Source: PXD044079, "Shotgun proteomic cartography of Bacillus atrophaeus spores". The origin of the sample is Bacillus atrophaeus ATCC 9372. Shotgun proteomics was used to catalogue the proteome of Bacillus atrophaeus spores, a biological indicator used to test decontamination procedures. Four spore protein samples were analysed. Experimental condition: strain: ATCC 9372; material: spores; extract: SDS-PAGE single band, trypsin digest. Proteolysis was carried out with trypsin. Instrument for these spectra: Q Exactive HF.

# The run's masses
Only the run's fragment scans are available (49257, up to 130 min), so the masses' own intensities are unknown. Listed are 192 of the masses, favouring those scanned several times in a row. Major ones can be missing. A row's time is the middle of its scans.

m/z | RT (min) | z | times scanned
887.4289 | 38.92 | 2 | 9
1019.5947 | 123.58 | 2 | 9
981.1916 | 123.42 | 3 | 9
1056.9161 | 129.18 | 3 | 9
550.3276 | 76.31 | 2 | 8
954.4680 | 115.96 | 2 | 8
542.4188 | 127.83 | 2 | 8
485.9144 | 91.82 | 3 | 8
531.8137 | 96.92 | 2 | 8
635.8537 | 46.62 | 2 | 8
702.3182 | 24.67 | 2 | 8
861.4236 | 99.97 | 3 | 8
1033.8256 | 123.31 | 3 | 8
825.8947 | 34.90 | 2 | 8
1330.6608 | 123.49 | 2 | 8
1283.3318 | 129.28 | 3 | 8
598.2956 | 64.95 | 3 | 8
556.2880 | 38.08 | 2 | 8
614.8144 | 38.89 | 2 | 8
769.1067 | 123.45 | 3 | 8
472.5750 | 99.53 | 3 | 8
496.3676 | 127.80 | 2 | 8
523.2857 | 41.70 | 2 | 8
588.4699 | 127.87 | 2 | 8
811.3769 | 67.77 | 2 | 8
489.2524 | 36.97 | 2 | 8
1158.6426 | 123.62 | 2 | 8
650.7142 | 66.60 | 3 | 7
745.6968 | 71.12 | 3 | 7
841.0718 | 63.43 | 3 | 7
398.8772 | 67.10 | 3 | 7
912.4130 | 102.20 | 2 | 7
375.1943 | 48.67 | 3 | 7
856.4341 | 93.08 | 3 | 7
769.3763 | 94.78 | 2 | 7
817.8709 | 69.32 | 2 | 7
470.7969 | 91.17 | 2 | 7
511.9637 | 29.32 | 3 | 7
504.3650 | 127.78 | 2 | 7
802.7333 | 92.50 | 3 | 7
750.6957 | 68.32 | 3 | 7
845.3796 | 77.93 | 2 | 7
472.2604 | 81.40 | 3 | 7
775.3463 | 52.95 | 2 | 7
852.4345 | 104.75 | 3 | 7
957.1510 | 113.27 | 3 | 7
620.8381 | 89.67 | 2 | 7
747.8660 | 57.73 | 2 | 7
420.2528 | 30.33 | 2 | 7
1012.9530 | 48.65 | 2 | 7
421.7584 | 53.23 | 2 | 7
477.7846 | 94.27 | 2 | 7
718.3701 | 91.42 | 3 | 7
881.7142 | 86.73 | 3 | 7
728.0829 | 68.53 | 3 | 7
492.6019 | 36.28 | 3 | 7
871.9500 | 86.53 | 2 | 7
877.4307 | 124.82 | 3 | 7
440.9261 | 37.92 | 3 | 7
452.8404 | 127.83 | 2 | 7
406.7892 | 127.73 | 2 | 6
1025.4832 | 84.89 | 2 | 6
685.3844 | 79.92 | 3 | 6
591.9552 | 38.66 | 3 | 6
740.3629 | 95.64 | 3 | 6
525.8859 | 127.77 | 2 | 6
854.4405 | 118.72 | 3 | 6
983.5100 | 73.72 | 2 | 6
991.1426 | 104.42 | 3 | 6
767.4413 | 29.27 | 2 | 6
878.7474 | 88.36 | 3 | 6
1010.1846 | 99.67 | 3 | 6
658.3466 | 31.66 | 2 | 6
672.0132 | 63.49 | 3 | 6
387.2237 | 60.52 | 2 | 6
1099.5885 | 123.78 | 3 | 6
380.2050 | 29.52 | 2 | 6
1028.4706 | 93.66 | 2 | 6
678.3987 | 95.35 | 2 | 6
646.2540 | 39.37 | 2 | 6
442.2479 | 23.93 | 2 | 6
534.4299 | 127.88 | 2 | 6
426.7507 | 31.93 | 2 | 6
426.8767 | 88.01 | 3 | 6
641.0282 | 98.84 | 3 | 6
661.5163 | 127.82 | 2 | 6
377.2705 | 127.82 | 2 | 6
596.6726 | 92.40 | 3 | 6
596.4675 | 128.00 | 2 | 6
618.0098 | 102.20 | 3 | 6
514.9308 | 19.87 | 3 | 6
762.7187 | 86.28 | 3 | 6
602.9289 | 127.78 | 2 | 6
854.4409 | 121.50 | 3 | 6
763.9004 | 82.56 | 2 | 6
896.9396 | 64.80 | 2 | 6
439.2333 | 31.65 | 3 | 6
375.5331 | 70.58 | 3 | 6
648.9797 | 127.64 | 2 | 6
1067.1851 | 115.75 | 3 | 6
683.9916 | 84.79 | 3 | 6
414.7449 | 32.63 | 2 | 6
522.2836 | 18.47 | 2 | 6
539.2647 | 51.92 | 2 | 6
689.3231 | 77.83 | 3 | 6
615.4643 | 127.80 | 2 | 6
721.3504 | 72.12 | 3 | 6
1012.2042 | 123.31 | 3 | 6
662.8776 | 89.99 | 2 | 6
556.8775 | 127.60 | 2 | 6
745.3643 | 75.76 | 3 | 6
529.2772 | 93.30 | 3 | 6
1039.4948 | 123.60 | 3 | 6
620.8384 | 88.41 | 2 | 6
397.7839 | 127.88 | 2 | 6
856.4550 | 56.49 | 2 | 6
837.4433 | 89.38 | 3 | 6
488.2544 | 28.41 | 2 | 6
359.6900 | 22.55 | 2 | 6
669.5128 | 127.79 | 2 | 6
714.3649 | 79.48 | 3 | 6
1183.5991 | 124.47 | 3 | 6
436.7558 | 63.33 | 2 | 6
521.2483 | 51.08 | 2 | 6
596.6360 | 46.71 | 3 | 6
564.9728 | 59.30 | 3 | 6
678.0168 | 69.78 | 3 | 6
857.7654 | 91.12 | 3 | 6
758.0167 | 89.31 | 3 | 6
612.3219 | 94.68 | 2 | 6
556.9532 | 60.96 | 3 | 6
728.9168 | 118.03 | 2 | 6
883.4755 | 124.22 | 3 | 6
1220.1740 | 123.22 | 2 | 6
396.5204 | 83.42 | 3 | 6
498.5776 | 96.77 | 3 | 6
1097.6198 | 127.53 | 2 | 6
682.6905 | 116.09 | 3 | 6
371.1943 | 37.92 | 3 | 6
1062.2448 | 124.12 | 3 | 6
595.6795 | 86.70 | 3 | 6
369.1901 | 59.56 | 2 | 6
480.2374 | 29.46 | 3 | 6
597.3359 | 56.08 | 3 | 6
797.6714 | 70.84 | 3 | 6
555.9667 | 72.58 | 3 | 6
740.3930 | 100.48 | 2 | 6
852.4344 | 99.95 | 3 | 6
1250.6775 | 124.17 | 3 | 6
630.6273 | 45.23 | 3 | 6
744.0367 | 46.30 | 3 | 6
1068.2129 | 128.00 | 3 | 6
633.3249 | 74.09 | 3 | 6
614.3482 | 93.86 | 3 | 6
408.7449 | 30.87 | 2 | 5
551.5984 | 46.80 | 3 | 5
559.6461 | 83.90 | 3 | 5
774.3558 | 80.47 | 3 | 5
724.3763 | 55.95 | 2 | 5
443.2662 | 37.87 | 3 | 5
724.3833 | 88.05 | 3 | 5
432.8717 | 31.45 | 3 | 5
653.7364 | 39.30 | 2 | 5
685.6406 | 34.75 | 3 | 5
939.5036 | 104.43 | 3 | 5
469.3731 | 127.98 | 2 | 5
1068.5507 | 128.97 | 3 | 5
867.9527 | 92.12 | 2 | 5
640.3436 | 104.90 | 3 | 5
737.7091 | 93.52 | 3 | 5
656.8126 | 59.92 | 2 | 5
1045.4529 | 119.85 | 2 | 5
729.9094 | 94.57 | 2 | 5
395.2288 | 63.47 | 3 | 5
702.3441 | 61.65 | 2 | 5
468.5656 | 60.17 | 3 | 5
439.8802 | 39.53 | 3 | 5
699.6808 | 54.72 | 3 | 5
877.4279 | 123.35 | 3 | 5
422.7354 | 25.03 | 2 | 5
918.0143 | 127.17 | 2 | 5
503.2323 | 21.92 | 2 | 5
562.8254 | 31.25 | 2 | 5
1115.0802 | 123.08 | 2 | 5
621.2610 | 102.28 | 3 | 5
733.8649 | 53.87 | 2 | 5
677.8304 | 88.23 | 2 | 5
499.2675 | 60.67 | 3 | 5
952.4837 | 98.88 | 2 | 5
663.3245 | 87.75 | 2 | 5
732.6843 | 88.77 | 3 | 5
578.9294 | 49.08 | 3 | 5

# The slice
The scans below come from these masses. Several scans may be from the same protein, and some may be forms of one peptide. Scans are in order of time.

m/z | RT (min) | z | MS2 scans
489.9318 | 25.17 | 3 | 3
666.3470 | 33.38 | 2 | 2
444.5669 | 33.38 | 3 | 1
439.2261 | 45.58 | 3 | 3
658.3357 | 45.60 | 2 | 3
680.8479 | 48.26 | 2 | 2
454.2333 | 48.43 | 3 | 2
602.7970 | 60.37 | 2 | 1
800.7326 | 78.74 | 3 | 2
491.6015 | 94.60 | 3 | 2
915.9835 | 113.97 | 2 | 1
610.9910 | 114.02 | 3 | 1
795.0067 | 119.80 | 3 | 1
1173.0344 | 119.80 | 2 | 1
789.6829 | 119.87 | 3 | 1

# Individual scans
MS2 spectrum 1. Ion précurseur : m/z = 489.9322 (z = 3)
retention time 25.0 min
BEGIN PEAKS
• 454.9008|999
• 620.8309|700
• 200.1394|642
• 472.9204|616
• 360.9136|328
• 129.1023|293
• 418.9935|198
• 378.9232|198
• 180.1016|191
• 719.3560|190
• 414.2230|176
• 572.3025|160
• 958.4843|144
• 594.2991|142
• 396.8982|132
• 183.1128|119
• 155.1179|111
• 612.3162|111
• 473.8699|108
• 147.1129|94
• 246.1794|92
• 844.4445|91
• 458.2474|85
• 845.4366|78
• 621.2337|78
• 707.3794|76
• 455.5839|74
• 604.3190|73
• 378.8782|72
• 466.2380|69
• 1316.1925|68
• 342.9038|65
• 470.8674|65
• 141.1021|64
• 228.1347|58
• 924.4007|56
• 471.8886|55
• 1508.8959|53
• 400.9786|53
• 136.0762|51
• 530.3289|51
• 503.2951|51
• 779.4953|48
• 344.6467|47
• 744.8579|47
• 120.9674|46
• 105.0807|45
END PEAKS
What each peak is: 620.8309 [y10²⁺], 200.1394 [a2], 414.2230 [y10³⁺], 572.3025 [y9²⁺], 958.4843 [y7], 594.2991 [y4], 612.3162 [y10-NH3²⁺], 844.4445 [y6], 707.3794 [y5], 466.2380 [y3], 228.1347 [b2], 136.0762 [immonium Y]
Candidate sequences:
#1 NIPGKNHLQQYR [almost certain]
From: Spore photoproduct lyase (BATR1942_04730, A0ABM5LVC8)

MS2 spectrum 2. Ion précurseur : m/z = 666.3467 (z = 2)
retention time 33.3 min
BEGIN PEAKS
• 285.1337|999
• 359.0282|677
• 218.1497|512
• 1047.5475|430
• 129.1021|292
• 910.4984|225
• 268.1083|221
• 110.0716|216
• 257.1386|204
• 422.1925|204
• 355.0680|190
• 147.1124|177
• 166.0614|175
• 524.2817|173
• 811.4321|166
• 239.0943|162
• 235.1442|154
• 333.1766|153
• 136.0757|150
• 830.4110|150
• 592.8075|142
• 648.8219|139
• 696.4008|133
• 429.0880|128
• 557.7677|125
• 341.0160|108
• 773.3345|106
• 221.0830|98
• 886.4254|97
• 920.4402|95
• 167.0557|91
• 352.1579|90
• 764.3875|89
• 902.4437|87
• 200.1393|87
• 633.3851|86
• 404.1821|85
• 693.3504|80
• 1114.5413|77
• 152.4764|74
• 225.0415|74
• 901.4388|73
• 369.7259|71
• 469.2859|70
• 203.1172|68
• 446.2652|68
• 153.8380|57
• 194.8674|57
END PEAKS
What each peak is: 285.1337 [b2], 218.1497 [y2], 1047.5475 [y9], 129.1021 [y1-H2O], 910.4984 [y8], 110.0716 [immonium H], 257.1386 [a2], 422.1925 [b3], 147.1124 [y1], 524.2817 [y9²⁺], 811.4321 [y7], 333.1766 [y3], 592.8075 [y10²⁺], 696.4008 [y6], 557.7677 [b9²⁺], 886.4254 [b7], 352.1579 [int(HVD)], 200.1393 [y2-H2O], 404.1821 [b3-H2O], 1114.5413 [b9], 446.2652 [y4]
Candidate sequences:
#1 FHHVDHLLDAK [almost certain]
From: Spore photoproduct lyase (BATR1942_04730, A0ABM5LVC8)

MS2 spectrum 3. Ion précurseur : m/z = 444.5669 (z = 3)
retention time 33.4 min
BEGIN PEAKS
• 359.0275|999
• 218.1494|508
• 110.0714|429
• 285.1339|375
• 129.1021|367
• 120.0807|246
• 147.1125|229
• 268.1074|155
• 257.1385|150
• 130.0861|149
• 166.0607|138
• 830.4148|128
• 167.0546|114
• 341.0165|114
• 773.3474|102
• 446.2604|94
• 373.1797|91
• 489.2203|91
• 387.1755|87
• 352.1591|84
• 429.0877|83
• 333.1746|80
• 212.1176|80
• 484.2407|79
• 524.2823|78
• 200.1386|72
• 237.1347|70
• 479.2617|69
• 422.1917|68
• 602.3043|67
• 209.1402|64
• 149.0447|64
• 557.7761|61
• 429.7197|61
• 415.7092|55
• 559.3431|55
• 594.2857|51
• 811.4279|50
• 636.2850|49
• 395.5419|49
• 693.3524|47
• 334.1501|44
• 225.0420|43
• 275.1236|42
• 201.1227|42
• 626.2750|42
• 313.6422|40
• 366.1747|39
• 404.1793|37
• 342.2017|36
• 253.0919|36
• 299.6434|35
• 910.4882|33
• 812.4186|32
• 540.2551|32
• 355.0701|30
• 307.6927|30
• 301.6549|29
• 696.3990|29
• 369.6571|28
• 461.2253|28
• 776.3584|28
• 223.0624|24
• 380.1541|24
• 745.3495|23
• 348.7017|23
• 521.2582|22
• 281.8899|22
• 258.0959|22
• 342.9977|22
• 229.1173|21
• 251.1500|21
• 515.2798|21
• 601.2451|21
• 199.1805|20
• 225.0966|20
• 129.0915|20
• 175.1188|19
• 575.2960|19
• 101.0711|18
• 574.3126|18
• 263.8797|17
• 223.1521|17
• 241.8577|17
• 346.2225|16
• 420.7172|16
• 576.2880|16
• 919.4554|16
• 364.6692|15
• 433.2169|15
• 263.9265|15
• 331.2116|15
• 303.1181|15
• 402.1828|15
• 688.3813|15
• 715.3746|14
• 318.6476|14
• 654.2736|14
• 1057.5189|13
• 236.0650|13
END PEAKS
Same neutral mass as scan 2, in a different charge state and at about the same time. The peaks in common include that scan's y1, y2, y3, y4, y6, y7, y8 and y9²⁺.
What each peak is: 218.1494 [y2], 110.0714 [immonium H], 285.1339 [b2], 129.1021 [y1-H2O], 120.0807 [immonium F], 147.1125 [y1], 257.1385 [a2], 130.0861 [y1-NH3], 773.3474 [b6], 446.2604 [y4], 489.2203 [int(HHVD)], 387.1755 [b6²⁺], 352.1591 [int(HVD)], 333.1746 [y3], 524.2823 [y9²⁺], 200.1386 [y2-H2O], 237.1347 [int(HV)], 479.2617 [int(DHLL)], 422.1917 [b3], 209.1402 [int(HV-CO)], 557.7761 [b9²⁺], 559.3431 [y5], 811.4279 [y7], 636.2850 [b5], 395.5419 [y10³⁺], 275.1236 [int(HH)], 201.1227 [y2-NH3], 366.1747 [int(DHL)], 404.1793 [b3-H2O], 342.2017 [int(LLD)], 253.0919 [int(DH)], 910.4882 [y8], 696.3990 [y6], 745.3495 [a6], 348.7017 [y6²⁺], 521.2582 [b4], 229.1173 [int(LD)], 251.1500 [int(HL)], 515.2798 [y9-H2O²⁺], 225.0966 [int(DH-CO)], 318.6476 [b5²⁺]
Candidate sequences:
#1 FHHVDHLLDAK [almost certain]
From: Spore photoproduct lyase (BATR1942_04730, A0ABM5LVC8)

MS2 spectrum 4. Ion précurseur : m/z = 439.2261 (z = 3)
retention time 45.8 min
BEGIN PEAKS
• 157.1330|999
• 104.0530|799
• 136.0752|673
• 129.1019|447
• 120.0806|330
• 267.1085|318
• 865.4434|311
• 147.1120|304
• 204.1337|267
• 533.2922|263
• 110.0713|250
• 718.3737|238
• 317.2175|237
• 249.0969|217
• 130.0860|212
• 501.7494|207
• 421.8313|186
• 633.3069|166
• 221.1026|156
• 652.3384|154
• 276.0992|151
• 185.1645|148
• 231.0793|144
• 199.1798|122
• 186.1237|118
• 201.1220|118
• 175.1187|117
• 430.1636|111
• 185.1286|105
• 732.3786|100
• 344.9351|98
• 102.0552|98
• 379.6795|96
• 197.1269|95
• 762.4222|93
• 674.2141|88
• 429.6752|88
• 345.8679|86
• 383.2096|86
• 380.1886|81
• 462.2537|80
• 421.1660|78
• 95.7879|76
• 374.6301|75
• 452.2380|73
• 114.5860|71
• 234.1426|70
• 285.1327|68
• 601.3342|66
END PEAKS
What each peak is: 157.1330 [a2], 129.1019 [y1-H2O], 120.0806 [immonium F], 865.4434 [y8], 147.1120 [y1], 204.1337 [y2], 533.2922 [y5], 110.0713 [immonium H], 718.3737 [y7], 317.2175 [y3], 130.0860 [y1-NH3], 501.7494 [y9²⁺], 186.1237 [y2-H2O], 185.1286 [b2], 102.0552 [immonium E]
Candidate sequences:
#1 AIEHFGQSELGK [almost certain]
From: Spore photoproduct lyase (BATR1942_04730, A0ABM5LVC8)

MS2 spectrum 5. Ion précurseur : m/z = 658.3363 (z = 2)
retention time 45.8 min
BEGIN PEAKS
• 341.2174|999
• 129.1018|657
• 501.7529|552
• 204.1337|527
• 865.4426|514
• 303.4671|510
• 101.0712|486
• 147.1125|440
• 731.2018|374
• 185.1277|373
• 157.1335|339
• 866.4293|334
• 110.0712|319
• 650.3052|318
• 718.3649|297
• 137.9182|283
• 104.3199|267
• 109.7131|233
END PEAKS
The same neutral mass as scan 4, in a different charge state and at about the same time. The peaks in common include that scan's b2, y1, y2, y7, y8 and y9²⁺.
What each peak is: 129.1018 [y1-H2O], 501.7529 [y9²⁺], 204.1337 [y2], 865.4426 [y8], 101.0712 [immonium Q], 147.1125 [y1], 185.1277 [b2], 157.1335 [a2], 110.0712 [immonium H], 718.3649 [y7]
Candidate sequences:
#1 AIEHFGQSELGK [almost certain]
From: Spore photoproduct lyase (BATR1942_04730, A0ABM5LVC8)

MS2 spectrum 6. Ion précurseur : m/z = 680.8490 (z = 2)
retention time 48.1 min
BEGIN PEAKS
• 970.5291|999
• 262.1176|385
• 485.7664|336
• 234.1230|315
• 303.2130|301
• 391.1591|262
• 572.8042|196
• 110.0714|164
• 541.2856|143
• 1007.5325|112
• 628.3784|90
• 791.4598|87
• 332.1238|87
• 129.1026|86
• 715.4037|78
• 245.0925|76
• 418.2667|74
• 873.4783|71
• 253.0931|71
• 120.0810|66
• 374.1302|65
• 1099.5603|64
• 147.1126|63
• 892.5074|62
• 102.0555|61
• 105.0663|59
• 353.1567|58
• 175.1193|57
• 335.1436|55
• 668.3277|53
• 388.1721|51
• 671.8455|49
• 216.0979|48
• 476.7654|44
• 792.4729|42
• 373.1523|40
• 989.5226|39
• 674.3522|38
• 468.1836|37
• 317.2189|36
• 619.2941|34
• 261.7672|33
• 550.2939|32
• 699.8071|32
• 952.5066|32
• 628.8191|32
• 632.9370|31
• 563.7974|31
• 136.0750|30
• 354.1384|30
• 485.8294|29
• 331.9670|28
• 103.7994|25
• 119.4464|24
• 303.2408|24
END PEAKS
What each peak is: 970.5291 [y9], 262.1176 [b2], 485.7664 [y9²⁺], 234.1230 [a2], 303.2130 [y2], 391.1591 [b3], 541.2856 [y10-H2O²⁺], 628.3784 [y5], 715.4037 [y6], 245.0925 [b2-NH3], 873.4783 [y8], 120.0810 [immonium F], 374.1302 [b3-NH3], 1099.5603 [y10], 102.0555 [immonium E], 175.1193 [y1], 671.8455 [p-H2O²⁺], 476.7654 [y9-H2O²⁺], 373.1523 [b3-H2O], 550.2939 [y10²⁺], 952.5066 [y9-H2O]
Candidate sequences:
#1 NFEPGTSPLDKR [almost certain]
From: Spore photoproduct lyase (BATR1942_04730, A0ABM5LVC8)

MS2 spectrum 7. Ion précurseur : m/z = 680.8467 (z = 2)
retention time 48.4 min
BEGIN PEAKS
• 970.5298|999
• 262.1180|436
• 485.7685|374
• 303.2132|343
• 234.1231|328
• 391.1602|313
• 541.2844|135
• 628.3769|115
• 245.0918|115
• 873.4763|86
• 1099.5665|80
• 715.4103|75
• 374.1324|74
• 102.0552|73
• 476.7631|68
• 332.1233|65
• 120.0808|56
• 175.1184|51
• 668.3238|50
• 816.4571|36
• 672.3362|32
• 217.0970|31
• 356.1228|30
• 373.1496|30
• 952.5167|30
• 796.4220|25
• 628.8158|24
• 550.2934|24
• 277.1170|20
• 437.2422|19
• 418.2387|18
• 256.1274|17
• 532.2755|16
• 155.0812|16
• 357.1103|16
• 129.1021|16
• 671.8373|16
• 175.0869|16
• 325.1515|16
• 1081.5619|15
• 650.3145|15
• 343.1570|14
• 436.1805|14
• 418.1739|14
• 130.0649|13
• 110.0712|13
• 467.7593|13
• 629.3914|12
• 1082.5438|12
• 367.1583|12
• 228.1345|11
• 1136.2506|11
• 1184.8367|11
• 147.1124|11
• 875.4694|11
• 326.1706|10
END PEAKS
The same precursor as scan 6 and at about the same time. The peaks in common include that scan's y2, y5, y6, y8, y9, y9²⁺, y10 and y10²⁺.
What each peak is: 970.5298 [y9], 262.1180 [b2], 485.7685 [y9²⁺], 303.2132 [y2], 234.1231 [a2], 391.1602 [b3], 541.2844 [y10-H2O²⁺], 628.3769 [y5], 245.0918 [b2-NH3], 873.4763 [y8], 1099.5665 [y10], 715.4103 [y6], 374.1324 [b3-NH3], 102.0552 [immonium E], 476.7631 [y9-H2O²⁺], 120.0808 [immonium F], 175.1184 [y1], 816.4571 [y7], 672.3362 [p-NH3²⁺], 373.1496 [b3-H2O], 952.5167 [y9-H2O], 550.2934 [y10²⁺], 277.1170 [int(FE)], 437.2422 [y8²⁺], 418.2387 [y3], 256.1274 [int(PGT)], 155.0812 [int(PG)], 671.8373 [p-H2O²⁺], 1081.5619 [y10-H2O], 1082.5438 [y10-NH3], 326.1706 [int(PLD)]
Candidate sequences:
#1 NFEPGTSPLDKR [almost certain]
From: Spore photoproduct lyase (BATR1942_04730, A0ABM5LVC8)

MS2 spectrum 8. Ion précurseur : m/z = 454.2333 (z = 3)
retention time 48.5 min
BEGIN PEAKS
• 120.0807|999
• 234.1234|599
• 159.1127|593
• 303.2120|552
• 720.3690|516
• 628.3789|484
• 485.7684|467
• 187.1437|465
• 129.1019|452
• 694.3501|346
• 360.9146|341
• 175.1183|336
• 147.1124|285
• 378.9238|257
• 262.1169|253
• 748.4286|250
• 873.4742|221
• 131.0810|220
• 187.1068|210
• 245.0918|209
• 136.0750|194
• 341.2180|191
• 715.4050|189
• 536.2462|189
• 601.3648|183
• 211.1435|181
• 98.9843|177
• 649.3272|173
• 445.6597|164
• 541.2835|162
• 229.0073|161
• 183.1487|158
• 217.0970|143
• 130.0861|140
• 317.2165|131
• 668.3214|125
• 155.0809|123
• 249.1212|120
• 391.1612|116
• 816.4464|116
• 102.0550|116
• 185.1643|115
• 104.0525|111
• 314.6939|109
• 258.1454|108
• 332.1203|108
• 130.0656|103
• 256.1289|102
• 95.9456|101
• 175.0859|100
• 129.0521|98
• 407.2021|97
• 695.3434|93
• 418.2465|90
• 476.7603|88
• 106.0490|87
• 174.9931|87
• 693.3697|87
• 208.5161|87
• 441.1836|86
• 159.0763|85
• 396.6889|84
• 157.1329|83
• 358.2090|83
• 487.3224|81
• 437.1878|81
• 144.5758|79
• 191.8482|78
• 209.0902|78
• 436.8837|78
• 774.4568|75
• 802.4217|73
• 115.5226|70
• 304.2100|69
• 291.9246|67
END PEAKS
The same neutral mass as scan 7, at another charge and at about the same time. Recurring here: scan 7's y1, y2, y3, y5, y6, y7, y8 and y9²⁺.
What each peak is: 120.0807 [immonium F], 234.1234 [a2], 303.2120 [y2], 628.3789 [y5], 485.7684 [y9²⁺], 175.1183 [y1], 262.1169 [b2], 873.4742 [y8], 245.0918 [b2-NH3], 715.4050 [y6], 541.2835 [y10-H2O²⁺], 391.1612 [b3], 816.4464 [y7], 102.0550 [immonium E], 314.6939 [y5²⁺], 256.1289 [int(PGT)], 418.2465 [y3], 476.7603 [y9-H2O²⁺], 358.2090 [y6²⁺]
Candidate sequences:
#1 NFEPGTSPLDKR [almost certain]
From: Spore photoproduct lyase (BATR1942_04730, A0ABM5LVC8)
Further peaks fit a co-eluting peptide: GTFNAVAVK (2+, m/z 453.76): 147.1124 [y1], 159.0763 [b2], 317.2165 [y3], 487.3224 [y5], 601.3648 [y6], 748.4286 [y7]

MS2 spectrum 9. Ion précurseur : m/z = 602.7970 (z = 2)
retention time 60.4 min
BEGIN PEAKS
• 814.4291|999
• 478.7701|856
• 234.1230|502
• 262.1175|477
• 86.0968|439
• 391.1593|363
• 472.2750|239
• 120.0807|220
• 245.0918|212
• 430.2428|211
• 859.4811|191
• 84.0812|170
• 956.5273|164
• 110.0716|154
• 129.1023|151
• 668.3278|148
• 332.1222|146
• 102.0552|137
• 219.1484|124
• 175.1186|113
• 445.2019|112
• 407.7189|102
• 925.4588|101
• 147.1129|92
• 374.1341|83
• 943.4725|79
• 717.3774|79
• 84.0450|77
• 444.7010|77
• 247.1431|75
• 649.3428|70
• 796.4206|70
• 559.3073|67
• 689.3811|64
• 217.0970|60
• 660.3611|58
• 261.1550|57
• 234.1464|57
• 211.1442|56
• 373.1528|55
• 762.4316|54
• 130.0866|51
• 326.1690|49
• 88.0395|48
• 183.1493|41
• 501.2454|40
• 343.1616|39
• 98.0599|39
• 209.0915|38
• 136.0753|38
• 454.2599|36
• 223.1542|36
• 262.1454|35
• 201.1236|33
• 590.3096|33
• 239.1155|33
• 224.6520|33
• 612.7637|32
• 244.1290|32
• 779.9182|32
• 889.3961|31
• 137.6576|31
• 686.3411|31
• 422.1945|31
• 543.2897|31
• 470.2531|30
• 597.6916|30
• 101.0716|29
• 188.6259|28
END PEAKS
Against scan 8, the neutral mass is about 156.10 Da lighter. Recurring here: scan 8's b2 and b3. Shifted by that mass: that scan's y2 to 147.1129 (y1 here), y5 to 472.2750 (y4 here), y6 to 559.3073 (y5 here), y7 to 660.3611 (y6 here), y8 to 717.3774 (y7 here).
What each peak is: 814.4291 [y8], 234.1230 [a2], 262.1175 [b2], 86.0968 [immonium L/I], 391.1593 [b3], 472.2750 [y4], 120.0807 [immonium F], 245.0918 [b2-NH3], 84.0812 [immonium K-NH3], 129.1023 [y1-H2O], 102.0552 [immonium E], 407.7189 [y8²⁺], 147.1129 [y1], 374.1341 [b3-NH3], 943.4725 [y9], 717.3774 [y7], 84.0450 [immonium E-H2O], 796.4206 [y8-H2O], 559.3073 [y5], 660.3611 [y6], 211.1442 [int(PL)], 373.1528 [b3-H2O], 130.0866 [y1-NH3], 326.1690 [int(PLD)], 88.0395 [immonium D], 183.1493 [int(PL-CO)], 343.1616 [int(PGTS)], 244.1290 [y2-H2O]
Candidate sequences:
#1 NFEPGTSPLDK [almost certain]
From: Spore photoproduct lyase (BATR1942_04730, A0ABM5LVC8)

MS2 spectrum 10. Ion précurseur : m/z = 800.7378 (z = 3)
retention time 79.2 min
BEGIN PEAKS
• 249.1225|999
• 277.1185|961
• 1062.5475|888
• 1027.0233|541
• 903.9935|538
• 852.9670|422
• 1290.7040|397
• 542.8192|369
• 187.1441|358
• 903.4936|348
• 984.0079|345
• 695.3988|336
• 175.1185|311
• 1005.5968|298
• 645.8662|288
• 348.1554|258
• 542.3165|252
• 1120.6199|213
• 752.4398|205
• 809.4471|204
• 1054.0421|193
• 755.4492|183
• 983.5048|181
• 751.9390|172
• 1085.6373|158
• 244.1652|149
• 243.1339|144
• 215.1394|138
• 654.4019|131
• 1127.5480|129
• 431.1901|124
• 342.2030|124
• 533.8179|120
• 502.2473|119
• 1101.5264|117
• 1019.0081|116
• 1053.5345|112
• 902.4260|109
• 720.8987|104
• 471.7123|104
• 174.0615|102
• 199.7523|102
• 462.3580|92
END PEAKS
What each peak is: 249.1225 [a2], 277.1185 [b2], 1062.5475 [y19²⁺], 1027.0233 [y18²⁺], 903.9935 [y16²⁺+i], 852.9670 [y15²⁺], 1290.7040 [y11], 187.1441 [int(LT-CO)], 903.4936 [y16²⁺], 984.0079 [y17²⁺+i], 695.3988 [y12²⁺], 175.1185 [y1], 1005.5968 [y8], 645.8662 [y11²⁺], 348.1554 [b3], 1120.6199 [y9], 752.4398 [y13²⁺+i], 809.4471 [y14²⁺], 1054.0421 [y19-NH3²⁺], 755.4492 [y6], 983.5048 [y17²⁺], 751.9390 [y13²⁺], 215.1394 [int(LT)], 654.4019 [y5], 1053.5345 [y19-H2O²⁺]
Candidate sequences:
#1 FEASC[Carbamidomethyl]TSDIVGIDHLTHTLKR [almost certain]
From: Spore photoproduct lyase (BATR1942_04730, A0ABM5LVC8)

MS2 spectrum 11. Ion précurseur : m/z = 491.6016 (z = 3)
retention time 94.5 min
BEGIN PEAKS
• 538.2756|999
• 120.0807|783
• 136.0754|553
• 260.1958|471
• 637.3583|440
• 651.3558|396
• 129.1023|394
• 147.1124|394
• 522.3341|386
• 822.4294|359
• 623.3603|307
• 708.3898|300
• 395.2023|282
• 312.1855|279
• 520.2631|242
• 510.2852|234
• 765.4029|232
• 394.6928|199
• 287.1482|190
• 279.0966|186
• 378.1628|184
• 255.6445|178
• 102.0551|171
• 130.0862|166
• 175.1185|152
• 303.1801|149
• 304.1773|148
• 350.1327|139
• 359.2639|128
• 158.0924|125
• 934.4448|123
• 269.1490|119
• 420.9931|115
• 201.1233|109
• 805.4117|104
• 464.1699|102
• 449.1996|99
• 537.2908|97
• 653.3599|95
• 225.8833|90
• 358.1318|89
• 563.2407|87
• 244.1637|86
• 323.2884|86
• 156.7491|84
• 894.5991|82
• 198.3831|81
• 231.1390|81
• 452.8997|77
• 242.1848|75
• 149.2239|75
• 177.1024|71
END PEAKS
What each peak is: 538.2756 [b4], 120.0807 [immonium F], 136.0754 [immonium Y], 260.1958 [y2], 637.3583 [y5], 651.3558 [b5], 129.1023 [y1-H2O], 147.1124 [y1], 822.4294 [y7], 623.3603 [a5], 708.3898 [y6], 520.2631 [b4-H2O], 765.4029 [b6], 287.1482 [b2-NH3], 279.0966 [int(DY)], 378.1628 [int(DYV)], 130.0862 [y1-NH3], 304.1773 [b2], 350.1327 [int(ADY)], 359.2639 [y3], 934.4448 [b8-NH3], 201.1233 [int(SI)], 805.4117 [y7-NH3], 449.1996 [int(ADYV)], 242.1848 [y2-H2O]
Candidate sequences:
#1 FRFSINADYVIK [almost certain]
From: Spore photoproduct lyase (BATR1942_04730, A0ABM5LVC8)

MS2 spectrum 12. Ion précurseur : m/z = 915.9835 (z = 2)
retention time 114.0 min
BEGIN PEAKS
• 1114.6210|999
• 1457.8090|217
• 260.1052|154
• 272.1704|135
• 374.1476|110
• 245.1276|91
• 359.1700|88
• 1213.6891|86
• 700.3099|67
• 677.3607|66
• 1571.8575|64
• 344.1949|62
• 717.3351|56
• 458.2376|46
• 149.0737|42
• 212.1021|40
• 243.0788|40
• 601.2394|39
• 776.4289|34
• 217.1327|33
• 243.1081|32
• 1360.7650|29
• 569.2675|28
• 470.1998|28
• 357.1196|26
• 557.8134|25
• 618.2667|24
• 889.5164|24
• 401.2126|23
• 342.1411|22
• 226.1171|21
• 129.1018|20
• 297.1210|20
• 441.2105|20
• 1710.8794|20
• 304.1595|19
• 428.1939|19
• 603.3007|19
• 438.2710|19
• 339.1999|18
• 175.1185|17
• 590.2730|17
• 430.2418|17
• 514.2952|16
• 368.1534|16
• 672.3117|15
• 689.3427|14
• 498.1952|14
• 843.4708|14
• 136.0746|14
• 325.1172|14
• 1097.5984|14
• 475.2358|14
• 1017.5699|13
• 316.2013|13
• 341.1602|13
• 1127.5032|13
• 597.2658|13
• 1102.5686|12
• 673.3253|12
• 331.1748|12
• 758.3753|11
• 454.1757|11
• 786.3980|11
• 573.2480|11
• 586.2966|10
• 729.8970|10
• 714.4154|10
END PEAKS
What each peak is: 1114.6210 [y9], 1457.8090 [y12], 260.1052 [b2], 272.1704 [y2], 374.1476 [b3], 245.1276 [int(PF)], 359.1700 [int(NPF)], 1213.6891 [y10], 700.3099 [b6-NH3], 677.3607 [y5], 1571.8575 [y13], 344.1949 [int(PFV)], 717.3351 [b6], 458.2376 [int(NPFV)], 212.1021 [int(NP)], 243.0788 [b2-NH3], 601.2394 [b5-NH3], 776.4289 [y6], 217.1327 [int(PF-CO)], 243.1081 [int(QN)], 1360.7650 [y11], 357.1196 [b3-NH3], 557.8134 [y9²⁺], 618.2667 [b5], 889.5164 [y7], 401.2126 [y3], 226.1171 [int(PQ)], 438.2710 [int(VPQL)], 339.1999 [int(PQL)], 175.1185 [y1], 590.2730 [a5], 514.2952 [y4], 689.3427 [a6], 136.0746 [immonium Y], 1097.5984 [y9-NH3], 1017.5699 [y8], 454.1757 [b4-NH3], 714.4154 [int(PQLVYI)]
Candidate sequences:
#1 MQNPFVPQLVYIEPR [almost certain]
From: Spore photoproduct lyase (BATR1942_04730, A0ABM5LVC8)

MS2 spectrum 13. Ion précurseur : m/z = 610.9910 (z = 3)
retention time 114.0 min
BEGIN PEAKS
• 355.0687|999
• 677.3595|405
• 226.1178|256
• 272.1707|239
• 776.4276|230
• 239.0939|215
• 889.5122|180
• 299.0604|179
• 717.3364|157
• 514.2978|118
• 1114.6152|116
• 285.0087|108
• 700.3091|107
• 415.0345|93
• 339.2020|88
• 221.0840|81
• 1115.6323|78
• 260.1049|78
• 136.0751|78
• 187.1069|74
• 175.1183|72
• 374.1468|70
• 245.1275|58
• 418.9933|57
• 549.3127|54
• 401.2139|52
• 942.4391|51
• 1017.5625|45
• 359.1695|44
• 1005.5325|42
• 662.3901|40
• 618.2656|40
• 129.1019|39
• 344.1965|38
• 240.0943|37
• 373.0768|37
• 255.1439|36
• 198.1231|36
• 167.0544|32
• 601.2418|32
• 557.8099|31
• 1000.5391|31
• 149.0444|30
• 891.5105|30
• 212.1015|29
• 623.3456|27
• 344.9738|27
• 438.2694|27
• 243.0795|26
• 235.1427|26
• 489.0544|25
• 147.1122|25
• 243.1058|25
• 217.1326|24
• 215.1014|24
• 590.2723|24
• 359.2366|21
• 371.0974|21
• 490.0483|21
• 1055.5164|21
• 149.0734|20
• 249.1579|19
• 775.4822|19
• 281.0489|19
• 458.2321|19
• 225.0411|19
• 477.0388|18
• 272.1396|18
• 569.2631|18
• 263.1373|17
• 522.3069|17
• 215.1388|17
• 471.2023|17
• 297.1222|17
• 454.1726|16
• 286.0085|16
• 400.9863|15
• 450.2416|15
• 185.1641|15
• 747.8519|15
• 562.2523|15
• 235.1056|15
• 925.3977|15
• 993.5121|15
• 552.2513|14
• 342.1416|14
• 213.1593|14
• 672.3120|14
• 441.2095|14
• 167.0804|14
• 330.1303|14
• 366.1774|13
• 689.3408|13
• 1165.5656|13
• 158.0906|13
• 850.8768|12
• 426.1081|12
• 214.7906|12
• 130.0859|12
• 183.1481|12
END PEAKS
Same neutral mass as scan 12, at another charge and at about the same time. The peaks in common include that scan's y3, y4, y5, y6, y7, y8, y9 and y9²⁺.
What each peak is: 677.3595 [y5], 272.1707 [y2], 776.4276 [y6], 889.5122 [y7], 717.3364 [b6], 514.2978 [y4], 1114.6152 [y9], 700.3091 [b6-NH3], 339.2020 [int(PQL)], 260.1049 [b2], 136.0751 [immonium Y], 175.1183 [y1], 374.1468 [b3], 401.2139 [y3], 942.4391 [b8], 1017.5625 [y8], 359.1695 [int(NPF)], 618.2656 [b5], 344.1965 [int(PFV)], 255.1439 [y2-NH3], 601.2418 [b5-NH3], 557.8099 [y9²⁺], 1000.5391 [y8-NH3], 438.2694 [int(VPQL)], 243.0795 [b2-NH3], 590.2723 [a5], 1055.5164 [b9], 471.2023 [b4], 454.1726 [b4-NH3], 689.3408 [a6], 158.0906 [y1-NH3]
Candidate sequences:
#1 MQNPFVPQLVYIEPR [almost certain]
From: Spore photoproduct lyase (BATR1942_04730, A0ABM5LVC8)

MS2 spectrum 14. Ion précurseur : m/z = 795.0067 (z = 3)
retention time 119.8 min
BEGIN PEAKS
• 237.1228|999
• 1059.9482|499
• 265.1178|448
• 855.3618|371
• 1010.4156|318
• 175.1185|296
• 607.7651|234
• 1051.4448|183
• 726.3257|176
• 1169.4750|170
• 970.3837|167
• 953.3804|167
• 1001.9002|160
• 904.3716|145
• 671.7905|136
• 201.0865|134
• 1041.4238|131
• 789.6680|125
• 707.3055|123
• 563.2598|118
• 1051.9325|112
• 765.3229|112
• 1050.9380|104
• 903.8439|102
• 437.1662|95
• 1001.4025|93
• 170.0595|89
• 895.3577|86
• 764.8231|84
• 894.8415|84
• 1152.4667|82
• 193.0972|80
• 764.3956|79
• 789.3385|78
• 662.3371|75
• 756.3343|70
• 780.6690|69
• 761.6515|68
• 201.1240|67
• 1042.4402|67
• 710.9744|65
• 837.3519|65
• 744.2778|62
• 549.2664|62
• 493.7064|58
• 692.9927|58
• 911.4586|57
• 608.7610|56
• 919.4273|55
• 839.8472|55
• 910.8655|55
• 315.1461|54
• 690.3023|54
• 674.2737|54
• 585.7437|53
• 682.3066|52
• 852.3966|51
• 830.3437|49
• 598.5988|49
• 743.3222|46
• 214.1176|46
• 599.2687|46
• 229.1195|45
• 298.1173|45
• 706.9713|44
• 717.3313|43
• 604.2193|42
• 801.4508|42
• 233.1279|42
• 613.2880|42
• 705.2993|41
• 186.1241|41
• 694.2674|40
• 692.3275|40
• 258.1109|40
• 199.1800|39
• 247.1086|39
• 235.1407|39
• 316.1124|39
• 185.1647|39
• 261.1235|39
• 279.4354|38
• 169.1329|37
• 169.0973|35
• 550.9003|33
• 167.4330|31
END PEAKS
What each peak is: 237.1228 [a2], 1059.9482 [y17²⁺], 265.1178 [b2], 855.3618 [y6], 1010.4156 [y16²⁺], 175.1185 [y1], 1051.4448 [y17-NH3²⁺], 726.3257 [y5], 1169.4750 [y9], 970.3837 [y7], 953.3804 [y15²⁺], 1001.9002 [y16-NH3²⁺], 1041.4238 [y8], 789.6680 [p-NH3³⁺+i], 563.2598 [y4], 1050.9380 [y17-H2O²⁺], 903.8439 [y14²⁺], 1001.4025 [y16-H2O²⁺], 895.3577 [y14-NH3²⁺], 894.8415 [y14-H2O²⁺], 1152.4667 [y9-NH3], 789.3385 [p-NH3³⁺], 837.3519 [y6-H2O], 744.2778 [b6], 690.3023 [y11-H2O²⁺], 214.1176 [int(VN)], 706.9713 [y17³⁺], 186.1241 [int(VN-CO)], 247.1086 [b2-H2O], 316.1124 [int(ADE)]
Candidate sequences:
#1 TYVNVEEILDQADEYMQER plus a calcium ion in place of two protons (+37.947 Da), site not determined [highly likely]
From: Spore photoproduct lyase (BATR1942_04730, A0ABM5LVC8)

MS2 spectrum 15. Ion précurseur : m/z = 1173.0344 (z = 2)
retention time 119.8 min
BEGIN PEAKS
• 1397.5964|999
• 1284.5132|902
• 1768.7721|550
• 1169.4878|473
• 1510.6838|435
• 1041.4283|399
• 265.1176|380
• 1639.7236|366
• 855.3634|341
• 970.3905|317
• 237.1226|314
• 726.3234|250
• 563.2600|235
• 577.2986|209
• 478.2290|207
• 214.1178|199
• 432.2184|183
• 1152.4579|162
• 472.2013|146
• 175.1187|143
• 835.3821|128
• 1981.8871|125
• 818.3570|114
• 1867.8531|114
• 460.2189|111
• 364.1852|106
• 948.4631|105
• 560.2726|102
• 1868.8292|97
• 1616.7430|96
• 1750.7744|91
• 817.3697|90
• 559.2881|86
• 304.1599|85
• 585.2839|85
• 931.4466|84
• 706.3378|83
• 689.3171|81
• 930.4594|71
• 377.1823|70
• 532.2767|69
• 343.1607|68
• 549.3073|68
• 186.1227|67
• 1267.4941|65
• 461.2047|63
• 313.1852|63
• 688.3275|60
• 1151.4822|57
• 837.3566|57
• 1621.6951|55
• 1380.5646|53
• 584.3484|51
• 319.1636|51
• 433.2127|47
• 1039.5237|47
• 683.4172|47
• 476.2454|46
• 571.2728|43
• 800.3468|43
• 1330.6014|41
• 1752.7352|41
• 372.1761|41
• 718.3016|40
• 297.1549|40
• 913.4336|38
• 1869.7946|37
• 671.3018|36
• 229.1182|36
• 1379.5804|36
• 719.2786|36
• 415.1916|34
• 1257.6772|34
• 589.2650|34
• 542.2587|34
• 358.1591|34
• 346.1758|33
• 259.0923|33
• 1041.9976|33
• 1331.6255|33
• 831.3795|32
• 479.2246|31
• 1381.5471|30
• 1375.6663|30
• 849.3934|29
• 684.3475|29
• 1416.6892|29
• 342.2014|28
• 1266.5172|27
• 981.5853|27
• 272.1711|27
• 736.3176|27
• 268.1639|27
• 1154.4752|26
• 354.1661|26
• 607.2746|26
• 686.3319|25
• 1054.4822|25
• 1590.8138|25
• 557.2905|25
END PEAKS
Against scan 14, this peptide measures about 37.94 Da lighter. Recurring here: scan 14's b2, y1, y4, y5, y6, y7, y8 and y9. Shifted by that mass: that scan's b6 to 706.3378.
What each peak is: 1397.5964 [y11], 1284.5132 [y10], 1768.7721 [y14], 1169.4878 [y9], 1510.6838 [y12], 1041.4283 [y8], 265.1176 [b2], 1639.7236 [y13], 855.3634 [y6], 970.3905 [y7], 237.1226 [a2], 726.3234 [y5], 563.2600 [y4], 577.2986 [b5], 478.2290 [b4], 214.1178 [int(VN)], 432.2184 [y3], 1152.4579 [y9-NH3], 472.2013 [int(NVEE)], 175.1187 [y1], 835.3821 [b7], 1981.8871 [y16], 818.3570 [b7-NH3], 460.2189 [b4-H2O], 364.1852 [b3], 948.4631 [b8], 560.2726 [b5-NH3], 817.3697 [b7-H2O], 559.2881 [b5-H2O], 304.1599 [y2], 931.4466 [b8-NH3], 706.3378 [b6], 689.3171 [b6-NH3], 930.4594 [b8-H2O], 377.1823 [int(YVN)], 343.1607 [int(NVE)], 186.1227 [int(VN-CO)], 1267.4941 [y10-NH3], 461.2047 [b4-NH3], 313.1852 [int(VNV)], 688.3275 [b6-H2O], 1151.4822 [y9-H2O], 837.3566 [y6-H2O], 1380.5646 [y11-NH3], 372.1761 [int(EEI)], 229.1182 [int(VE)], 1379.5804 [y11-H2O], 415.1916 [y3-NH3], 358.1591 [int(VEE)], 346.1758 [b3-H2O], 259.0923 [int(EE)], 1375.6663 [b12], 342.2014 [int(ILD)], 354.1661 [int(EEI-H2O)]
Candidate sequences:
#1 TYVNVEEILDQADEYMQER [almost certain]
From: Spore photoproduct lyase (BATR1942_04730, A0ABM5LVC8)

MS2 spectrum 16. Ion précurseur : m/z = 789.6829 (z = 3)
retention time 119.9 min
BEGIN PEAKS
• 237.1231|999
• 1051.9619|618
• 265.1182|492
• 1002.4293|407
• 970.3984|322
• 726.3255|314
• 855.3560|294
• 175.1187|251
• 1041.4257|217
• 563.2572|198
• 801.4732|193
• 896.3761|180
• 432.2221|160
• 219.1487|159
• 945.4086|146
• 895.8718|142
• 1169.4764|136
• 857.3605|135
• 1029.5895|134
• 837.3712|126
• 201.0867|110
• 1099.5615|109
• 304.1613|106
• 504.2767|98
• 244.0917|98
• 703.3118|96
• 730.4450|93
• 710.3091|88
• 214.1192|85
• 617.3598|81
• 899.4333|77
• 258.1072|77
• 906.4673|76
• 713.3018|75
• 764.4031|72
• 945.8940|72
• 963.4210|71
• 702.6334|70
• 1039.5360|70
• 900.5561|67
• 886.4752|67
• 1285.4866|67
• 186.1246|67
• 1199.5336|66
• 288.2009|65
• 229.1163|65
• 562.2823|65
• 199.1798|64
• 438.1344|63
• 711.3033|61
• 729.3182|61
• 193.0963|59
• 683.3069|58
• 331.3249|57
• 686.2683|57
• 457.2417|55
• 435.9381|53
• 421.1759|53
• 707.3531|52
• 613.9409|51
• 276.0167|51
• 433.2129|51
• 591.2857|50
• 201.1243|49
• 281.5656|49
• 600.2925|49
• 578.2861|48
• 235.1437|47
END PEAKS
Compared with scan 15, the neutral mass is about 21.97 Da heavier. Shared peaks include that scan's y2, y3, y4, y5, y6, y7, y8 and y9. Shifted by that mass: scan 15's b7 to 857.3605.
What each peak is: 237.1231 [a2], 1051.9619 [y17²⁺], 265.1182 [b2], 1002.4293 [y16²⁺], 970.3984 [y7], 726.3255 [y5], 855.3560 [y6], 175.1187 [y1], 1041.4257 [y8], 563.2572 [y4], 896.3761 [y14²⁺+i], 432.2221 [y3], 945.4086 [y15²⁺], 895.8718 [y14²⁺], 1169.4764 [y9], 857.3605 [b7], 304.1613 [y2], 244.0917 [int(DQ)], 710.3091 [b6-H2O], 214.1192 [int(VN)], 258.1072 [int(QE)], 186.1246 [int(VN-CO)], 229.1163 [int(LD)], 711.3033 [b6-NH3], 201.1243 [int(LD-CO)]
Candidate sequences:
#1 TYVNVEEILDQADEYMQER + a sodium ion in place of a proton (+21.982 Da) (site open) [highly likely]
From: Spore photoproduct lyase (BATR1942_04730, A0ABM5LVC8)

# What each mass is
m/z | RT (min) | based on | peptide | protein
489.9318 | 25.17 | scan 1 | NIPGKNHLQQYR | Spore photoproduct lyase (A0ABM5LVC8)
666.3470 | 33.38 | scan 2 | FHHVDHLLDAK | Spore photoproduct lyase (A0ABM5LVC8)
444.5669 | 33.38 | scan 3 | FHHVDHLLDAK | Spore photoproduct lyase (A0ABM5LVC8)
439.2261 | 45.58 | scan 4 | AIEHFGQSELGK | Spore photoproduct lyase (A0ABM5LVC8)
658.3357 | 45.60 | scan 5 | AIEHFGQSELGK | Spore photoproduct lyase (A0ABM5LVC8)
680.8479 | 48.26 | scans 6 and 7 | NFEPGTSPLDKR | Spore photoproduct lyase (A0ABM5LVC8)
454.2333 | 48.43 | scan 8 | NFEPGTSPLDKR | Spore photoproduct lyase (A0ABM5LVC8)
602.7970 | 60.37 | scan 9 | NFEPGTSPLDK | Spore photoproduct lyase (A0ABM5LVC8)
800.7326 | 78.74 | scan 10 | FEASC[Carbamidomethyl]TSDIVGIDHLTHTLKR | Spore photoproduct lyase (A0ABM5LVC8)
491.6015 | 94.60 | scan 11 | FRFSINADYVIK | Spore photoproduct lyase (A0ABM5LVC8)
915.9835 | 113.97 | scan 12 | MQNPFVPQLVYIEPR | Spore photoproduct lyase (A0ABM5LVC8)
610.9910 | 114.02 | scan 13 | MQNPFVPQLVYIEPR | Spore photoproduct lyase (A0ABM5LVC8)
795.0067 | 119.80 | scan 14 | TYVNVEEILDQADEYMQER plus a calcium ion in place of two protons (+37.947 Da), site not determined | Spore photoproduct lyase (A0ABM5LVC8)
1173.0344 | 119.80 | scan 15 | TYVNVEEILDQADEYMQER | Spore photoproduct lyase (A0ABM5LVC8)
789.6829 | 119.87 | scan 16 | TYVNVEEILDQADEYMQER plus a sodium ion in place of a proton (+21.982 Da), site not determined | Spore photoproduct lyase (A0ABM5LVC8)

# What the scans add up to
- Scans 1, 2, 3, 4, 5, 6, 7, 8, 9, 10, 11, 12, 13, 14, 15 and 16: 9 peptides of Spore photoproduct lyase (BATR1942_04730, A0ABM5LVC8). These scans cover residues 1-15, 47-58, 112-130, 137-169, 176-186 and 193-216 of its 342 residues.